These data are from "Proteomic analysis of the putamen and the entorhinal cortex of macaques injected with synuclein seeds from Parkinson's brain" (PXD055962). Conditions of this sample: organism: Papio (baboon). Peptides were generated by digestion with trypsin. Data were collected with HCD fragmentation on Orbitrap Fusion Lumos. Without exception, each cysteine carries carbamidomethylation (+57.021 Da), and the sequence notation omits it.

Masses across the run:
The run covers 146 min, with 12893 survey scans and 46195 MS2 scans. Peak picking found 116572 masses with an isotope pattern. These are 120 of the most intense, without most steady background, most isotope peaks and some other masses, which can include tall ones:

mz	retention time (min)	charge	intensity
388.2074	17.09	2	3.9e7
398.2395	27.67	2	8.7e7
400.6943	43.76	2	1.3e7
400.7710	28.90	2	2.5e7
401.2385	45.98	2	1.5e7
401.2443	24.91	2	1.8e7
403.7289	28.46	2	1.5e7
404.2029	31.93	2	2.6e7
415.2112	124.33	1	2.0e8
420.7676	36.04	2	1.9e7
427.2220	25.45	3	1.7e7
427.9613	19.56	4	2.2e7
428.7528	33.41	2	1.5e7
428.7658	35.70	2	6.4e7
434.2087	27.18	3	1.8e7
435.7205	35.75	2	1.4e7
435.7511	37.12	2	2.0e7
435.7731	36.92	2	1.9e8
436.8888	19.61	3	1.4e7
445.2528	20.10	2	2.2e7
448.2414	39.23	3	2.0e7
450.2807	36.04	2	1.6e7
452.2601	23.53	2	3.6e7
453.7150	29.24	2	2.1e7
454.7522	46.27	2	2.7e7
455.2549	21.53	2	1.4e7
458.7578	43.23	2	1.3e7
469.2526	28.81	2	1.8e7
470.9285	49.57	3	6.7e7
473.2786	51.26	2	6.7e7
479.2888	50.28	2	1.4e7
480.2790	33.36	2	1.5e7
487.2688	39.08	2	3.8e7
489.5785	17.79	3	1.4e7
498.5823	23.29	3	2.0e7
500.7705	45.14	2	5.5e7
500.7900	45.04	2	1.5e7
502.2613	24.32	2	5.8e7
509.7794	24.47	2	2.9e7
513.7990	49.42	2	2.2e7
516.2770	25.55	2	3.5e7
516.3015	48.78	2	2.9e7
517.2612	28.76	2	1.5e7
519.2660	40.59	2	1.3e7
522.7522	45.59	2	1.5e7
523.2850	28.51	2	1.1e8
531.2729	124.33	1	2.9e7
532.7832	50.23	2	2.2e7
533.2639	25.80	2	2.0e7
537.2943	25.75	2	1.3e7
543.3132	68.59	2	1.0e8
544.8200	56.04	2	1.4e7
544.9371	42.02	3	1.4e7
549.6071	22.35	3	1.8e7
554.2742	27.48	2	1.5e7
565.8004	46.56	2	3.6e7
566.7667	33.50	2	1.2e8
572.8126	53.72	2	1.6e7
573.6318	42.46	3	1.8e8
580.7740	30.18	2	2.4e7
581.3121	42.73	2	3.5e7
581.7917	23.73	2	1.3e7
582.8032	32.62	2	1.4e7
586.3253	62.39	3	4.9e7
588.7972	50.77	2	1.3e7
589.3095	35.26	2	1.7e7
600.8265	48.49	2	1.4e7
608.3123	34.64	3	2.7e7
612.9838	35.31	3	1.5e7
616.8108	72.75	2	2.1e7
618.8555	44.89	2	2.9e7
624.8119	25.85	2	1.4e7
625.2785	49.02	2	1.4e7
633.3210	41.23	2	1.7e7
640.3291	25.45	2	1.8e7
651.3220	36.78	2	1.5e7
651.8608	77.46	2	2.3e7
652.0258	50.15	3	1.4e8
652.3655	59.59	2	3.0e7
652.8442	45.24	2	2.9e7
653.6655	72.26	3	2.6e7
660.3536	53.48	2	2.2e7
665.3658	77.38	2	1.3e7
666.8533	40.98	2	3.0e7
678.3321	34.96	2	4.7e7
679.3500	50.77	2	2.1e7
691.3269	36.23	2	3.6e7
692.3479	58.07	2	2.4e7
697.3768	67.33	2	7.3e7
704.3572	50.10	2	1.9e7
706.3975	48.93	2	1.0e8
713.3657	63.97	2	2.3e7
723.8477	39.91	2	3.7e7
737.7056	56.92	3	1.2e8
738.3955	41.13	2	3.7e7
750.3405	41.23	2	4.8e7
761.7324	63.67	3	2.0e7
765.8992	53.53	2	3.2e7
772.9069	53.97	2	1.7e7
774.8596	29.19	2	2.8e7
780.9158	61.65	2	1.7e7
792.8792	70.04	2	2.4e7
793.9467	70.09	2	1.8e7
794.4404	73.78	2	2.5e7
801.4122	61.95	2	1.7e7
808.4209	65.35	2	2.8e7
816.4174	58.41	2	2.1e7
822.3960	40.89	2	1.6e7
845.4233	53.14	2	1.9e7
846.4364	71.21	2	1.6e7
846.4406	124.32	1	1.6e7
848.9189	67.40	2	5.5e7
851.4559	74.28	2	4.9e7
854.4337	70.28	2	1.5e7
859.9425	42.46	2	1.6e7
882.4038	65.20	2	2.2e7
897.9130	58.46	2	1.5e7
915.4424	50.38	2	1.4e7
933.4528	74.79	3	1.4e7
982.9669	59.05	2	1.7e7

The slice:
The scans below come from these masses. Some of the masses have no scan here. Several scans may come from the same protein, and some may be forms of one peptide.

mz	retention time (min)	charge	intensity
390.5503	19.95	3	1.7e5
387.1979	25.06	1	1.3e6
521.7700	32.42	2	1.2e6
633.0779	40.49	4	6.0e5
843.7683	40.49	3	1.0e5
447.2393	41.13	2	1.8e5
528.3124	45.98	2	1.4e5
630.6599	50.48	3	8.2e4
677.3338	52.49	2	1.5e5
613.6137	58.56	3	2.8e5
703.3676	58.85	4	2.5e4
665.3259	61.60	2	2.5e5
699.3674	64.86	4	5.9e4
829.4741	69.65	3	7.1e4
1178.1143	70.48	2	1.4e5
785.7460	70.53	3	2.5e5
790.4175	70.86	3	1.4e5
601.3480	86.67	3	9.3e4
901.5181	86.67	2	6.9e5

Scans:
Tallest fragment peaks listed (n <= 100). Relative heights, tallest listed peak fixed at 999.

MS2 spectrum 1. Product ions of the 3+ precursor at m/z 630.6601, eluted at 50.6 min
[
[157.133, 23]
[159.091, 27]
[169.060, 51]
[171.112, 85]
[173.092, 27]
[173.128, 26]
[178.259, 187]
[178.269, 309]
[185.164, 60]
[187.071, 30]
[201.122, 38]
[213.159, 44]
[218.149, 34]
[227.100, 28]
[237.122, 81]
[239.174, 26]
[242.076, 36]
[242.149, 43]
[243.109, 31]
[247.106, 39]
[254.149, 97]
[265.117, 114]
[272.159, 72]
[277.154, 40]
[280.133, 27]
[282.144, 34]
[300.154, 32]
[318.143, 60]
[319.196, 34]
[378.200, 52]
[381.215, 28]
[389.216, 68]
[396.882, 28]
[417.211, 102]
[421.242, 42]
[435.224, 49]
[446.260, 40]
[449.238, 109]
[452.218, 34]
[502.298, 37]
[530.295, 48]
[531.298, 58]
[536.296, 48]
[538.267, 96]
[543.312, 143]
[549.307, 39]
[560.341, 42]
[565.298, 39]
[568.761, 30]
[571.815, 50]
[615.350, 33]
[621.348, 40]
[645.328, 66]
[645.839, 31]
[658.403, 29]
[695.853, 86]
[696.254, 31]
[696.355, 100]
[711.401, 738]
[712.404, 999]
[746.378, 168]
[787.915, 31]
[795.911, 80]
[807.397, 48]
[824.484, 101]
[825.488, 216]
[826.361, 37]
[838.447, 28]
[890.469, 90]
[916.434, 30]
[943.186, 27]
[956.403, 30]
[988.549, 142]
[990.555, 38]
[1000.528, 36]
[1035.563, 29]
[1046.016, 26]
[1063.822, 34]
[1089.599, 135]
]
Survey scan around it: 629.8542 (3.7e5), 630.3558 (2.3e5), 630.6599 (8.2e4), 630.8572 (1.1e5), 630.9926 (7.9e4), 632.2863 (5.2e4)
Best hit: EGIVTTTEQEVKEDIAK
Probability correct: 90%
Next best: none in contention
From: Heat shock protein 75 kDa, mitochondrial (TRAP1, A0A096NLD3, Papio anubis)
Labelled peaks:
169.060	b2-H2O
187.071	b2
201.122	y2-NH3
218.149	y2
272.159	a3
282.144	b3-H2O
300.154	b3
381.215	b4-H2O
446.260	y4
645.328	y11++
695.853	y12++
696.355	y12++ isotope
746.378	y13++
795.911	y14++
Probable second peptide in the scan: VATYLPAPEGLK (2+, m/z 629.85): b2 171.112, b4 435.224, y5 543.312, y7 711.401, y8 824.484

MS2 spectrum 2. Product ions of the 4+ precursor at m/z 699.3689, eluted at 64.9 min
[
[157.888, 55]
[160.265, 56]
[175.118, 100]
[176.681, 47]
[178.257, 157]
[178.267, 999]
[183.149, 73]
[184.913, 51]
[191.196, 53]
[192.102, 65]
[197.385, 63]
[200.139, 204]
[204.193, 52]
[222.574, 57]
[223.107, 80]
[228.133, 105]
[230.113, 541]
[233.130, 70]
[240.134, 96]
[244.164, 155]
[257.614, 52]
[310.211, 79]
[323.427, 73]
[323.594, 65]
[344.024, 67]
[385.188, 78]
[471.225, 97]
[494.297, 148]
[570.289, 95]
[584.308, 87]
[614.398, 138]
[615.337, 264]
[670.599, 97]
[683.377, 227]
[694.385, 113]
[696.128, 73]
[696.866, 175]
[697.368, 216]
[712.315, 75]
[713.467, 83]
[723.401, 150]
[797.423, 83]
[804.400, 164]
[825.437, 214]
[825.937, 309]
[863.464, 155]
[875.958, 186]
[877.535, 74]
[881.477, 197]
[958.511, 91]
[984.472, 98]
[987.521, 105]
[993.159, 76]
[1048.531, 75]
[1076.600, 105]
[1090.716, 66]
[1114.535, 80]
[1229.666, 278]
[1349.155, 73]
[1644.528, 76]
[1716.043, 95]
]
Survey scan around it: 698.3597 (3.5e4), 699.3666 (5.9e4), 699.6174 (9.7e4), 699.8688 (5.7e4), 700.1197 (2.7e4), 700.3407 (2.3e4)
Best hit: VPLMELPTYTGSIYPTVKPYHYPK
Probability correct: 90%
Next best: none in contention
From: A-type potassium channel modulatory protein DPP6 (DPP6, A0A2I3LJ98, Papio anubis)
Labelled peaks:
244.164	y2
310.211	b3
471.225	internal PLME
570.289	b5
584.308	y15+++
615.337	y10++
683.377	b6
696.866	y11++
697.368	y11++ isotope
804.400	y6
825.437	y14++
825.937	y14++ isotope
863.464	b8-H2O
875.958	y15++
881.477	b8
987.521	b18-NH3++
1229.666	y10

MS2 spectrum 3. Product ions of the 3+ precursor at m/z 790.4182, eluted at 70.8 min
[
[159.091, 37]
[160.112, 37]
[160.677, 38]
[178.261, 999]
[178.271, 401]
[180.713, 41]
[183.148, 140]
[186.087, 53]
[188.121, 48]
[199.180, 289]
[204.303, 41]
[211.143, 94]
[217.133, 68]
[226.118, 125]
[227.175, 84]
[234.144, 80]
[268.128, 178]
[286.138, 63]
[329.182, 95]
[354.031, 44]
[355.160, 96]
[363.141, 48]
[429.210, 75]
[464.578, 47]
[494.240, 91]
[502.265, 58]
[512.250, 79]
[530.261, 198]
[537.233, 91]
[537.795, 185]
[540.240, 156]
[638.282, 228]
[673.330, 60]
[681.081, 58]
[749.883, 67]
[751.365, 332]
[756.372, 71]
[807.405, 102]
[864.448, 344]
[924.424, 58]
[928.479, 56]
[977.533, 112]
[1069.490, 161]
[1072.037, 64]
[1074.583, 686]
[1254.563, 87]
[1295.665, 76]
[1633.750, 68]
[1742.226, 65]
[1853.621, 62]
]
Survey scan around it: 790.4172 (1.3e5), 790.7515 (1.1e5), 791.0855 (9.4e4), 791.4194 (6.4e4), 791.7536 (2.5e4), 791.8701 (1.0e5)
Best hit: IIPSTPFPQEGQPLILTCE(+14.02)SK
Probability correct: 40%
Next best: none in contention
From: Cell adhesion molecule 2 (CADM2, A0A096N1T6, Papio anubis), if the peptide is right
Labelled peaks:
183.148	internal IP-CO
186.087	internal GQ
199.180	a2
211.143	internal IP
226.118	internal PQ
227.175	b2
234.144	y2
268.128	internal PST-H2O
286.138	internal PST
355.160	internal PQE
530.261	internal PSTPF
537.233	y4
537.795	y9++
540.240	internal PQEGQ
638.282	y5
749.883	y13-H2O++
751.365	y6
807.405	y14++
864.448	y7
977.533	y8
1072.037	y19++
1074.583	y9
1295.665	b12

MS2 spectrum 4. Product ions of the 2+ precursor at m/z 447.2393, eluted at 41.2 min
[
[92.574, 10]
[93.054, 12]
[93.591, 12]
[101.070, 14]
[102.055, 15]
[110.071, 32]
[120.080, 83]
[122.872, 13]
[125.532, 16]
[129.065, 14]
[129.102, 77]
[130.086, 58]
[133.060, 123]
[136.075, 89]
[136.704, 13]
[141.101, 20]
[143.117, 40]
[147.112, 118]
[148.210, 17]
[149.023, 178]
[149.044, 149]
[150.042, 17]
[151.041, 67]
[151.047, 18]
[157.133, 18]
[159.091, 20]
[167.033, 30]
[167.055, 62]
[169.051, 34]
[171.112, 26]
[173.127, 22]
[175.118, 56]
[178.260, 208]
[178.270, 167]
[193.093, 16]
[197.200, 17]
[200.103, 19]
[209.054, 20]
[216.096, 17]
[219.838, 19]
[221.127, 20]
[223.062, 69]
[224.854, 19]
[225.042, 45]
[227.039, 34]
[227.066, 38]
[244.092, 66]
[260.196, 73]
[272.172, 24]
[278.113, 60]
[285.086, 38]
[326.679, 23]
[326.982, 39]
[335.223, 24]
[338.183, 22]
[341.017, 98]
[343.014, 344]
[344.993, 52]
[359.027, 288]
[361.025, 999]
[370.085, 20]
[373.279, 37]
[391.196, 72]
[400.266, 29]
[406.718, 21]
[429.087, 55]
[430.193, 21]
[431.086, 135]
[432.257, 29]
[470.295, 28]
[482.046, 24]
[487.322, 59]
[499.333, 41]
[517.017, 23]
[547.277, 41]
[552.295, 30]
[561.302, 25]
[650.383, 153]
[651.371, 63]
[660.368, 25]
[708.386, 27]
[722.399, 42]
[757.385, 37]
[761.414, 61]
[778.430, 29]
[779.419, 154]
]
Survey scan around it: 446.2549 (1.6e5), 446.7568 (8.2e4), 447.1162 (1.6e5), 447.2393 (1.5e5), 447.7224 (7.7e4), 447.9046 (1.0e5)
Best hit: DQYNLLK
Probability correct: 90%
Next best: none in contention
From: General vesicular transport factor p115 (USO1, A0A2I3LTI2, Papio anubis)
Labelled peaks:
101.070	imm. Q
129.102	y1-H2O
130.086	y1-NH3
136.075	imm. Y
147.112	y1
216.096	a2
227.066	b2-NH3
244.092	b2
260.196	y2
373.279	y3
470.295	y4-NH3
487.322	y4
650.383	y5
761.414	y6-NH3

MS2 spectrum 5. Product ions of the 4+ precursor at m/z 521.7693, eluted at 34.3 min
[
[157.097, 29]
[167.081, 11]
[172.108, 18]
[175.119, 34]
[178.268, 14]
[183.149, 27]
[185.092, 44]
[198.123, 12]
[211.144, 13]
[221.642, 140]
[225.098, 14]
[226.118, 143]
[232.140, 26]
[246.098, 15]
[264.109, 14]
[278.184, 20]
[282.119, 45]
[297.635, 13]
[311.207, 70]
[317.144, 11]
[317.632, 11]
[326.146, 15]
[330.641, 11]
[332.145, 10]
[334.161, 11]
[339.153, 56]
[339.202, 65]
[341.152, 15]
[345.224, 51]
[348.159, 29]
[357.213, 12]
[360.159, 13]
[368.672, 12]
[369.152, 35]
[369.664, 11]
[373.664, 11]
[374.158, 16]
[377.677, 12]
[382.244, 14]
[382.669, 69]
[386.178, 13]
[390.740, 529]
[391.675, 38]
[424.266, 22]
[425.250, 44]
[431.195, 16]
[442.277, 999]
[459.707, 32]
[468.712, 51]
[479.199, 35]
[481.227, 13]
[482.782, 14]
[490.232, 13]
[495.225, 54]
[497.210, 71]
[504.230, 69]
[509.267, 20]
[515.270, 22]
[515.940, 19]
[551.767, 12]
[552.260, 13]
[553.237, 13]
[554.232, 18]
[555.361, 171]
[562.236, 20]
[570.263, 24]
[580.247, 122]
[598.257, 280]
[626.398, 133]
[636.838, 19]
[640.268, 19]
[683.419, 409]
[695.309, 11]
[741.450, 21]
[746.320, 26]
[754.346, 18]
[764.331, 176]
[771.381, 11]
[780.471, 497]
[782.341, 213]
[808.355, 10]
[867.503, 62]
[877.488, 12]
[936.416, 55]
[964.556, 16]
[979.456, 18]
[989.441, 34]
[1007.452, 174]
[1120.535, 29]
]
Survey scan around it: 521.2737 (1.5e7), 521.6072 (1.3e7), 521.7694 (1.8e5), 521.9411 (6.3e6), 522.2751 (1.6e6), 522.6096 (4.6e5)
Best hit: GAPTM(+15.99)EGSLEFKQHLPLGR
Probability correct: 50%
Next best: GAPTM(+15.99)EGSLEFKQHLLPGR (25%)
The peaks leave doubt about the order of one residue pair.
Labelled peaks for the leading candidate:
175.119	y1
198.123	a3
221.642	y4++
226.118	b3
232.140	y2
278.184	y5++
345.224	y3
424.266	y4-H2O
425.250	y4-NH3
442.277	y4
555.361	y5

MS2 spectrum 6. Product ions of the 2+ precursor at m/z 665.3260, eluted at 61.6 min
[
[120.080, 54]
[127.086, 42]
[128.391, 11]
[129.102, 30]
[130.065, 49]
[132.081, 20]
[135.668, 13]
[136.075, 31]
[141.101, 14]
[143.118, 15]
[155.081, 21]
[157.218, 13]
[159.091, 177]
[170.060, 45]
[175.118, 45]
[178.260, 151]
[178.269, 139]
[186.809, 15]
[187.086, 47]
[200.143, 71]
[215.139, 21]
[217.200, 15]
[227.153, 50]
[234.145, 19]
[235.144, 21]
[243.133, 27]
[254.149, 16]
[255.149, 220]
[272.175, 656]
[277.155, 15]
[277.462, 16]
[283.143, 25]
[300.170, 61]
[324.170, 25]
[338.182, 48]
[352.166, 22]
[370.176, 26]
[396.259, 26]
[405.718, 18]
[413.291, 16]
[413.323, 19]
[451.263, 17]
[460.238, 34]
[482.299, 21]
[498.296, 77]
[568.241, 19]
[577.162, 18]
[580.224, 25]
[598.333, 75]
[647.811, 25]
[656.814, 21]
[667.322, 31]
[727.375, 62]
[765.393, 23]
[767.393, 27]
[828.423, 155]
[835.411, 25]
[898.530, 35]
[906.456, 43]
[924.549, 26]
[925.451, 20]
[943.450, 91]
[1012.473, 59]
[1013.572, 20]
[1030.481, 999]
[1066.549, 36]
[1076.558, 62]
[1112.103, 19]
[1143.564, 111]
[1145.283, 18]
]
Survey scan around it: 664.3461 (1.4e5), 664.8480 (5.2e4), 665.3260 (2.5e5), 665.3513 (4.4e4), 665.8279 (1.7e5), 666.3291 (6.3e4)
Best hit: WISDTEFIYR
Probability correct: 99%
Next best: none in contention
From: A-type potassium channel modulatory protein DPP6 (DPP6, A0A2I3LJ98, Papio anubis)
Labelled peaks:
120.080	imm. F
136.075	imm. Y
159.091	imm. W
175.118	y1
272.175	a2
277.155	internal IY
300.170	b2
338.182	y2
451.263	y3
598.333	y4
656.814	parent-NH3++
727.375	y5
828.423	y6
943.450	y7
1012.473	y8-H2O
1030.481	y8
1143.564	y9

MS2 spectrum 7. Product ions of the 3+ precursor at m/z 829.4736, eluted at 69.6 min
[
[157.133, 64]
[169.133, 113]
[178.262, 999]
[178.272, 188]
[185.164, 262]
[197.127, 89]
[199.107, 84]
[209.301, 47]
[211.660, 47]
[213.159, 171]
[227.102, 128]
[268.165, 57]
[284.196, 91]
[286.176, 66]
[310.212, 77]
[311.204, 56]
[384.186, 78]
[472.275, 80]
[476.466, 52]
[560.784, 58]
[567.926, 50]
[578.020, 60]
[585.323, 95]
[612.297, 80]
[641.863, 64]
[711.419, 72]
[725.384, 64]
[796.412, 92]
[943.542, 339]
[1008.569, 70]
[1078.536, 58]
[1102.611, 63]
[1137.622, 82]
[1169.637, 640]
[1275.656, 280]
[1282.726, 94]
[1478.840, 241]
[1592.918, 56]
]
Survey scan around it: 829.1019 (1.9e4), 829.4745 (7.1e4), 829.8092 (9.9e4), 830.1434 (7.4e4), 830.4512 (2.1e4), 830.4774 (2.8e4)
Best hit: VIAPTNAEVLPVLPEPESLELKK
Probability correct: 90%
Next best: none in contention
From: MAP kinase-activating death domain protein (MADD, A0A2I3M899, Papio anubis)
Labelled peaks:
169.133	internal PV-CO
185.164	a2
197.127	internal PV
199.107	internal PT
213.159	b2
227.102	internal PE
284.196	b3
310.212	internal VLP
384.186	internal APTN
472.275	y8++
585.323	y10++
612.297	internal PTNAEV
641.863	y11++
796.412	b8
943.542	y8
1008.569	b10
1137.622	y21++
1169.637	y10
1282.726	y11
1478.840	y13

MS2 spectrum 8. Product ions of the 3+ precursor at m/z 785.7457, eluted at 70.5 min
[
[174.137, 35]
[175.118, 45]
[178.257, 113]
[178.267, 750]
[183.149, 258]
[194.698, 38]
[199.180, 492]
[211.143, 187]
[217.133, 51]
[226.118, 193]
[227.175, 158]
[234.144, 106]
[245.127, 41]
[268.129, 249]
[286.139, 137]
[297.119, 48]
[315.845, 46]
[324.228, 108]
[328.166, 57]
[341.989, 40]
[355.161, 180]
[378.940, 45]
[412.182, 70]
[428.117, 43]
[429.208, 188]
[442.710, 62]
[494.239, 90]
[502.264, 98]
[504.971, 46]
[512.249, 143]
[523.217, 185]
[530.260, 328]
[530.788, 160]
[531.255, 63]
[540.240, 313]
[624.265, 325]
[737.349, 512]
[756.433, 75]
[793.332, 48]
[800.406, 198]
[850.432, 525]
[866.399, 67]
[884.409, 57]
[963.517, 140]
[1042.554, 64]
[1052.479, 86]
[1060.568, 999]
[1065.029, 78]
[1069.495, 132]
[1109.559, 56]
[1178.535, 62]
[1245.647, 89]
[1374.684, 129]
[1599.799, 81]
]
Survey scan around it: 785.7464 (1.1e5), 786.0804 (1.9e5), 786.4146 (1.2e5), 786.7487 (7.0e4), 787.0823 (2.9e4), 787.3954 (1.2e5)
Best hit: IIPSTPFPQEGQPLILTCESK
Probability correct: 99%
Next best: none in contention
From: Cell adhesion molecule 2 (CADM2, A0A096N1T6, Papio anubis)
Labelled peaks:
183.149	internal IP-CO
199.180	a2
211.143	internal IP
217.133	internal PF-CO
226.118	internal PQ
227.175	b2
234.144	y2
245.127	internal PF
268.129	internal PST-H2O
286.139	internal PST
324.228	b3
355.161	internal PQE
412.182	internal PQEG
523.217	y4
530.260	internal PSTPF
530.788	y9++
540.240	internal PQEGQ
624.265	y5
737.349	y6
756.433	b7
800.406	y14++
850.432	y7
963.517	y8
1042.554	y9-H2O
1060.568	y9
1065.029	y19++
1245.647	y11
1374.684	y12
1599.799	y14

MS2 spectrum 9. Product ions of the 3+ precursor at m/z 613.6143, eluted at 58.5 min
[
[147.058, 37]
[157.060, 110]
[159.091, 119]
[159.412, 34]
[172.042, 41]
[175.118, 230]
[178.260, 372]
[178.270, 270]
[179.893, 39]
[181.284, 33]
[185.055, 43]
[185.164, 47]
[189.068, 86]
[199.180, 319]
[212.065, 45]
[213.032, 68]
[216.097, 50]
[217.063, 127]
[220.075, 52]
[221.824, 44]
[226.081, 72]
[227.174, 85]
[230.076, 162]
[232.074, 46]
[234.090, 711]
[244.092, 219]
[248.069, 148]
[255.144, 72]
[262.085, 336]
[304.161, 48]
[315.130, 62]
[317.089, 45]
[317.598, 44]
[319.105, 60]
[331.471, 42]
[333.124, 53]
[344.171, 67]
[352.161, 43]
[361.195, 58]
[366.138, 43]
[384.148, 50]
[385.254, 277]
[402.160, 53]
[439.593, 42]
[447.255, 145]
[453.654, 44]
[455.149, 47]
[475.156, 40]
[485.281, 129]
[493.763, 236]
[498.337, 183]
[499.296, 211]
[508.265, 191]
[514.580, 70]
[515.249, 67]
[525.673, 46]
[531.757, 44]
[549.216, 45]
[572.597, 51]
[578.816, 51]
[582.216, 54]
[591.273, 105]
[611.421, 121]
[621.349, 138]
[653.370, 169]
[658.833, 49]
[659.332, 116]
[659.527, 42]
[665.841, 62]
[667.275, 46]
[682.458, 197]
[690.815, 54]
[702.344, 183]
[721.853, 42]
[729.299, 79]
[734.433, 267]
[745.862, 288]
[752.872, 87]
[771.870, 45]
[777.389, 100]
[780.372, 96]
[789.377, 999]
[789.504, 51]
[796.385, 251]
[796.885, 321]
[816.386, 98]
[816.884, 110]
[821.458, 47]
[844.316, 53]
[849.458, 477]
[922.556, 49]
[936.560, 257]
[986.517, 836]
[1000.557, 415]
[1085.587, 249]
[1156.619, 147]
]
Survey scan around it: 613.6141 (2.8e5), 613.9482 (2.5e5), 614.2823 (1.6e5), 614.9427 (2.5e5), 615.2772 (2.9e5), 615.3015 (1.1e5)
Best hit: no reliable match

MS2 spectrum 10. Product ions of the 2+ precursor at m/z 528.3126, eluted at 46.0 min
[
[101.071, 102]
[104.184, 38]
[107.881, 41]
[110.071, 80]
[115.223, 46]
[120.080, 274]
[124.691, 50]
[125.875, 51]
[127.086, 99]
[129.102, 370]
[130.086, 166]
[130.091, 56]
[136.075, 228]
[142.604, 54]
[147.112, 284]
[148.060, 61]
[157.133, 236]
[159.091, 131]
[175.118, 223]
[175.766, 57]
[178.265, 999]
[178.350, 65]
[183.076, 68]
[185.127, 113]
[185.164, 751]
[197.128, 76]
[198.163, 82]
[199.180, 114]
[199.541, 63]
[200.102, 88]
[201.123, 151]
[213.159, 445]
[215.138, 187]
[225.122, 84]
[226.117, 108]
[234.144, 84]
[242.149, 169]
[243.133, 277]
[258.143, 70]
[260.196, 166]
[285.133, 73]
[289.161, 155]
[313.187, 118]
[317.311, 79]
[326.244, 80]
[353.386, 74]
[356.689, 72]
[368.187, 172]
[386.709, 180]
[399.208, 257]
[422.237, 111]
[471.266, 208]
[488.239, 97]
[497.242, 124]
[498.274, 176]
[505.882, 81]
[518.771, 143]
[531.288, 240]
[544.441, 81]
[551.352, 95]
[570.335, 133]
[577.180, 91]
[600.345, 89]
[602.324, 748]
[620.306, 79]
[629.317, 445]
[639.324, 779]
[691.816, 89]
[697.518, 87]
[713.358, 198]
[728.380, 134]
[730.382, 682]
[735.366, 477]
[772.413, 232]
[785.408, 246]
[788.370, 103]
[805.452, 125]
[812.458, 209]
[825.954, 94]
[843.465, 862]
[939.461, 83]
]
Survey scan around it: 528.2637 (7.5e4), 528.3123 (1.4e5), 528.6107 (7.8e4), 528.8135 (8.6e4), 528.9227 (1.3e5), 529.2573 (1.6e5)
Best hit: LVIQALENR
Probability correct: 99%
Next best: none in contention
From: NIF3-like protein 1 (NIF3L1, A0A096N0A0, Papio anubis)
Labelled peaks:
101.071	imm. Q
175.118	y1
185.164	a2
213.159	b2
289.161	y2
313.187	internal IQA
326.244	b3
356.689	y6-H2O++
422.237	y7++
531.288	y4
602.324	y5
713.358	y6-NH3
730.382	y6
843.465	y7

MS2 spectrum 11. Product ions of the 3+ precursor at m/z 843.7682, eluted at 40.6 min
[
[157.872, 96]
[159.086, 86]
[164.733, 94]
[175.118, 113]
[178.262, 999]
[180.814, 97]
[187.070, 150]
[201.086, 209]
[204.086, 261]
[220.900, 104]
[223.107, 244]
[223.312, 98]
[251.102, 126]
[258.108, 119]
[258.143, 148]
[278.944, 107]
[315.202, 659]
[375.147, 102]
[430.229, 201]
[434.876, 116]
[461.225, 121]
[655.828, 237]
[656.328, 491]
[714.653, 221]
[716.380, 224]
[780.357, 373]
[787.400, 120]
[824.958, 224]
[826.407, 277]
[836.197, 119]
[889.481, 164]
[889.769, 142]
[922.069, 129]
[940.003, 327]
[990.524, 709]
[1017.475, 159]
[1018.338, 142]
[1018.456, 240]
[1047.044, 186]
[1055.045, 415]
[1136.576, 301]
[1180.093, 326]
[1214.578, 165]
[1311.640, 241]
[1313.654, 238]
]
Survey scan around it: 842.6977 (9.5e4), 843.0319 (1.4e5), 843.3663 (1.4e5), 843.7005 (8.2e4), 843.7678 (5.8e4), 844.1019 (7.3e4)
Best hit: GLSYETTESPRPVGQLADRPEVK
Probability correct: 90%
Next best: none in contention
From: Reticulon (RTN1, A0A096NVF6, Papio anubis)
Labelled peaks:
258.143	b3
824.958	y15++
889.481	y16++
940.003	y17++
990.524	y18++
1055.045	y19++
1136.576	y20++
1180.093	y21++

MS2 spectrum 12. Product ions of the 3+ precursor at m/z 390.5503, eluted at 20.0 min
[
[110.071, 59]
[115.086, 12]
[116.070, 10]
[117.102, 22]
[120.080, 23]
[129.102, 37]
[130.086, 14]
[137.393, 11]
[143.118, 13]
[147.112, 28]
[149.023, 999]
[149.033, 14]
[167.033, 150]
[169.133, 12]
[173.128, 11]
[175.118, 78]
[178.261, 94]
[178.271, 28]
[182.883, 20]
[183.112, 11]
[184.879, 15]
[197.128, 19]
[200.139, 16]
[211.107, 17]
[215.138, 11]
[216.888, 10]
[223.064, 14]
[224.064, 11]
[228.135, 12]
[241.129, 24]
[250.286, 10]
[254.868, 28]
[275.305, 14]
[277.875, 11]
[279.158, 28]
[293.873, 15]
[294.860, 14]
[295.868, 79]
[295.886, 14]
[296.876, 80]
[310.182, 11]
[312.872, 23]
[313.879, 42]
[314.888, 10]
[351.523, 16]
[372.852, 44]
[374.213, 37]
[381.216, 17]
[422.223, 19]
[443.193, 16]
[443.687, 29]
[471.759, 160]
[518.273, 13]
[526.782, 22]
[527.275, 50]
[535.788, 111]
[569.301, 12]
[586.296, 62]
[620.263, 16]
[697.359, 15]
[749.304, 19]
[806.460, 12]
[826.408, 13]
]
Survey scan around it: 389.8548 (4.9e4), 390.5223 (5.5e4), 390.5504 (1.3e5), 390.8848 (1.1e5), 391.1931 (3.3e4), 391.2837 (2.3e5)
Best hit: VQVTRPDQAR
Probability correct: 99%
Next best: none in contention
From: Cannabinoid receptor 1 (CNR1, A0A8I5NW83, Papio anubis)
Labelled peaks:
175.118	y1
200.139	a2
211.107	b2-NH3
228.135	b2
310.182	b3-NH3
374.213	y3
422.223	y7++
471.759	y8++
526.782	y9-H2O++
527.275	y9-NH3++
535.788	y9++
586.296	y5
826.408	y7-NH3

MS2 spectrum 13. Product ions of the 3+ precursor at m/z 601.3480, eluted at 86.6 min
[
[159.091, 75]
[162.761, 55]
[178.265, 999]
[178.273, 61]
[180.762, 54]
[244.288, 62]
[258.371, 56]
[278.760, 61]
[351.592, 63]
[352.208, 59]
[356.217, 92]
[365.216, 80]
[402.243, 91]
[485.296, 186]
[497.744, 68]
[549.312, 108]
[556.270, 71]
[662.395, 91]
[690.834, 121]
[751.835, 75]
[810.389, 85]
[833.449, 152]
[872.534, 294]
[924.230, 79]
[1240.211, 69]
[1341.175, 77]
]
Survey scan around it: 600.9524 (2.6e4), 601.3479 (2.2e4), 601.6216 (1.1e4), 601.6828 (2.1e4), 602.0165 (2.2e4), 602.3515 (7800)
Best hit: GSGPLGPGPLPPLLFLNR
Probability correct: 90%
Next best: none in contention
From: Reticulon (RTN1, A0A096NVF6, Papio anubis)
Labelled peaks:
365.216	internal PLGP
402.243	y3
485.296	y8++
549.312	y4
662.395	y5
833.449	b10
872.534	y7

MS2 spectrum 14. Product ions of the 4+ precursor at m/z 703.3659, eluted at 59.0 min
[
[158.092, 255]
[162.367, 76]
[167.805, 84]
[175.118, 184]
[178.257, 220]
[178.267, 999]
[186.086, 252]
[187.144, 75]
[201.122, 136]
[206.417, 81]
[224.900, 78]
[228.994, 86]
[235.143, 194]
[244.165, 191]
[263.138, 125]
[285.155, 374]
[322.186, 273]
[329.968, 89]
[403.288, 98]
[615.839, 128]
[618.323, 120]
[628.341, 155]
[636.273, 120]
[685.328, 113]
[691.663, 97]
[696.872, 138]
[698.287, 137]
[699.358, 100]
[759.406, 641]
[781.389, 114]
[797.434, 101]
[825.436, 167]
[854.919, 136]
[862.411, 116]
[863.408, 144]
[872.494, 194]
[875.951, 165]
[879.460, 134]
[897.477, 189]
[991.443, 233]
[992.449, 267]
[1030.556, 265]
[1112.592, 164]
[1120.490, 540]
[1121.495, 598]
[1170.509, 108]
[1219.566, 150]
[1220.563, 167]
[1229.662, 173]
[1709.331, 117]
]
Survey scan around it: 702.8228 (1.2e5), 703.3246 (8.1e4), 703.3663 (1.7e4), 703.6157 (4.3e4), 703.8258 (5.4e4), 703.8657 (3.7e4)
Relative to scan 2, the neutral mass is about 15.99 Da heavier. Shared peaks include that scan's y2, y10, y11++, y14++ and y15++. Shifted by that mass: that scan's b8 to 897.477.
Best hit: VPLM(+15.99)ELPTYTGSIYPTVKPYHYPK
Probability correct: 90%
Next best: none in contention
From: A-type potassium channel modulatory protein DPP6 (DPP6, A0A2I3LJ98, Papio anubis)
Labelled peaks:
244.165	y2
696.872	y11++
825.436	y14++
875.951	y15++
879.460	b8-H2O
897.477	b8
1229.662	y10
Probable second peptide in the scan: NAVEEYVYDFR (2+, m/z 702.82): y1 175.118, b2 186.086, b3 285.155, y2 322.186, y6 862.411, y7 991.443, y8 1120.490, y9 1219.566

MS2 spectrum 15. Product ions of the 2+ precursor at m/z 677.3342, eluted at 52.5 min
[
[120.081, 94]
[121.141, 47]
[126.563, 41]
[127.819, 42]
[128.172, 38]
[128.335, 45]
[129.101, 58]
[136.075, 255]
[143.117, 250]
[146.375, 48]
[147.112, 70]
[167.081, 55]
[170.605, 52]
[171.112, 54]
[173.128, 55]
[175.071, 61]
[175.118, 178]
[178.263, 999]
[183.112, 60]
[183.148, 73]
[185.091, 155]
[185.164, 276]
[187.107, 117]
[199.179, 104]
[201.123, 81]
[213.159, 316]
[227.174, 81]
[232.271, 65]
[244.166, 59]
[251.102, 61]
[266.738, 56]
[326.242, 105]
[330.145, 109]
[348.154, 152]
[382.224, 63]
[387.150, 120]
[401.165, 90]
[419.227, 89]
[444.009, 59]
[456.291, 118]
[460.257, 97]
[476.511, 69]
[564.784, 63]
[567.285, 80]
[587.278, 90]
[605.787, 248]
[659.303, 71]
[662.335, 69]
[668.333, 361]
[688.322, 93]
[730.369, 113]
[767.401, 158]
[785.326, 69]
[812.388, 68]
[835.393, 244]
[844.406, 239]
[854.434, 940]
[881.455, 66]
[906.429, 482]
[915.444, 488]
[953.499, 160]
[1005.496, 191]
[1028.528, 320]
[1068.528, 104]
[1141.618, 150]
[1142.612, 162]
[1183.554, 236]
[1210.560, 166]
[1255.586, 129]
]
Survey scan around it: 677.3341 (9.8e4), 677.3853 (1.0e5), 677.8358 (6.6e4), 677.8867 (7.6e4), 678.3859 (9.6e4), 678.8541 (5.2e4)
Best hit: GIDDVSVTSFSAR
Probability correct: 99%
Next best: none in contention
From: NIF3-like protein 1 (NIF3L1, A0A096N0A0, Papio anubis)
Labelled peaks:
120.081	imm. F
143.117	a2
171.112	b2
175.118	y1
401.165	b4
567.285	y5
668.333	y6
767.401	y7
854.434	y8
953.499	y9
1068.528	y10
1183.554	y11

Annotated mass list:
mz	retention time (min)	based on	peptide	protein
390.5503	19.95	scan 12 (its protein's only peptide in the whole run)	VQVTRPDQAR	CNR1 (rests on one peptide)
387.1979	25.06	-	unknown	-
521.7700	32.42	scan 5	GAPTM(+15.99)EGSLEFKQHLPLGR (uncertain)	-
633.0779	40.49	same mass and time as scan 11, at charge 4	GLSYETTESPRPVGQLADRPEVK	RTN1
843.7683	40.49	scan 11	GLSYETTESPRPVGQLADRPEVK	RTN1
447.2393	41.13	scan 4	DQYNLLK	USO1
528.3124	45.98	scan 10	LVIQALENR	NIF3L1
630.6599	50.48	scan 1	EGIVTTTEQEVKEDIAK	TRAP1
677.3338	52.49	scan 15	GIDDVSVTSFSAR	NIF3L1
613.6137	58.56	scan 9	unknown	-
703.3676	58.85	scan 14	VPLM(+15.99)ELPTYTGSIYPTVKPYHYPK	DPP6
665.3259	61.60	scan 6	WISDTEFIYR	DPP6
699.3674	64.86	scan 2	VPLMELPTYTGSIYPTVKPYHYPK	DPP6
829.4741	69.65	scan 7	VIAPTNAEVLPVLPEPESLELKK	MADD
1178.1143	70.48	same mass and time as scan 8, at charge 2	IIPSTPFPQEGQPLILTCESK	CADM2
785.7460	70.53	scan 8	IIPSTPFPQEGQPLILTCESK	CADM2
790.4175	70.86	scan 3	IIPSTPFPQEGQPLILTCE(+14.02)SK (only a guess)	CADM2, if the peptide is right
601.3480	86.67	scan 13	GSGPLGPGPLPPLLFLNR	RTN1
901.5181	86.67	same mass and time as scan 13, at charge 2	GSGPLGPGPLPPLLFLNR	RTN1

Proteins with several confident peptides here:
- Scans 2, 6 and 14: 2 peptides of A-type potassium channel modulatory protein DPP6 (DPP6, A0A2I3LJ98, Papio anubis). These scans cover residues 88-97 and 261-284 of its 803 residues.
- Scans 10 and 15: 2 peptides of NIF3-like protein 1 (NIF3L1, A0A096N0A0, Papio anubis). These scans cover residues 112-120 and 188-200 of its 377 residues.
- Scans 11 and 13: 2 peptides of Reticulon (RTN1, A0A096NVF6, Papio anubis). These scans cover residues 365-387 and 569-586 of its 776 residues.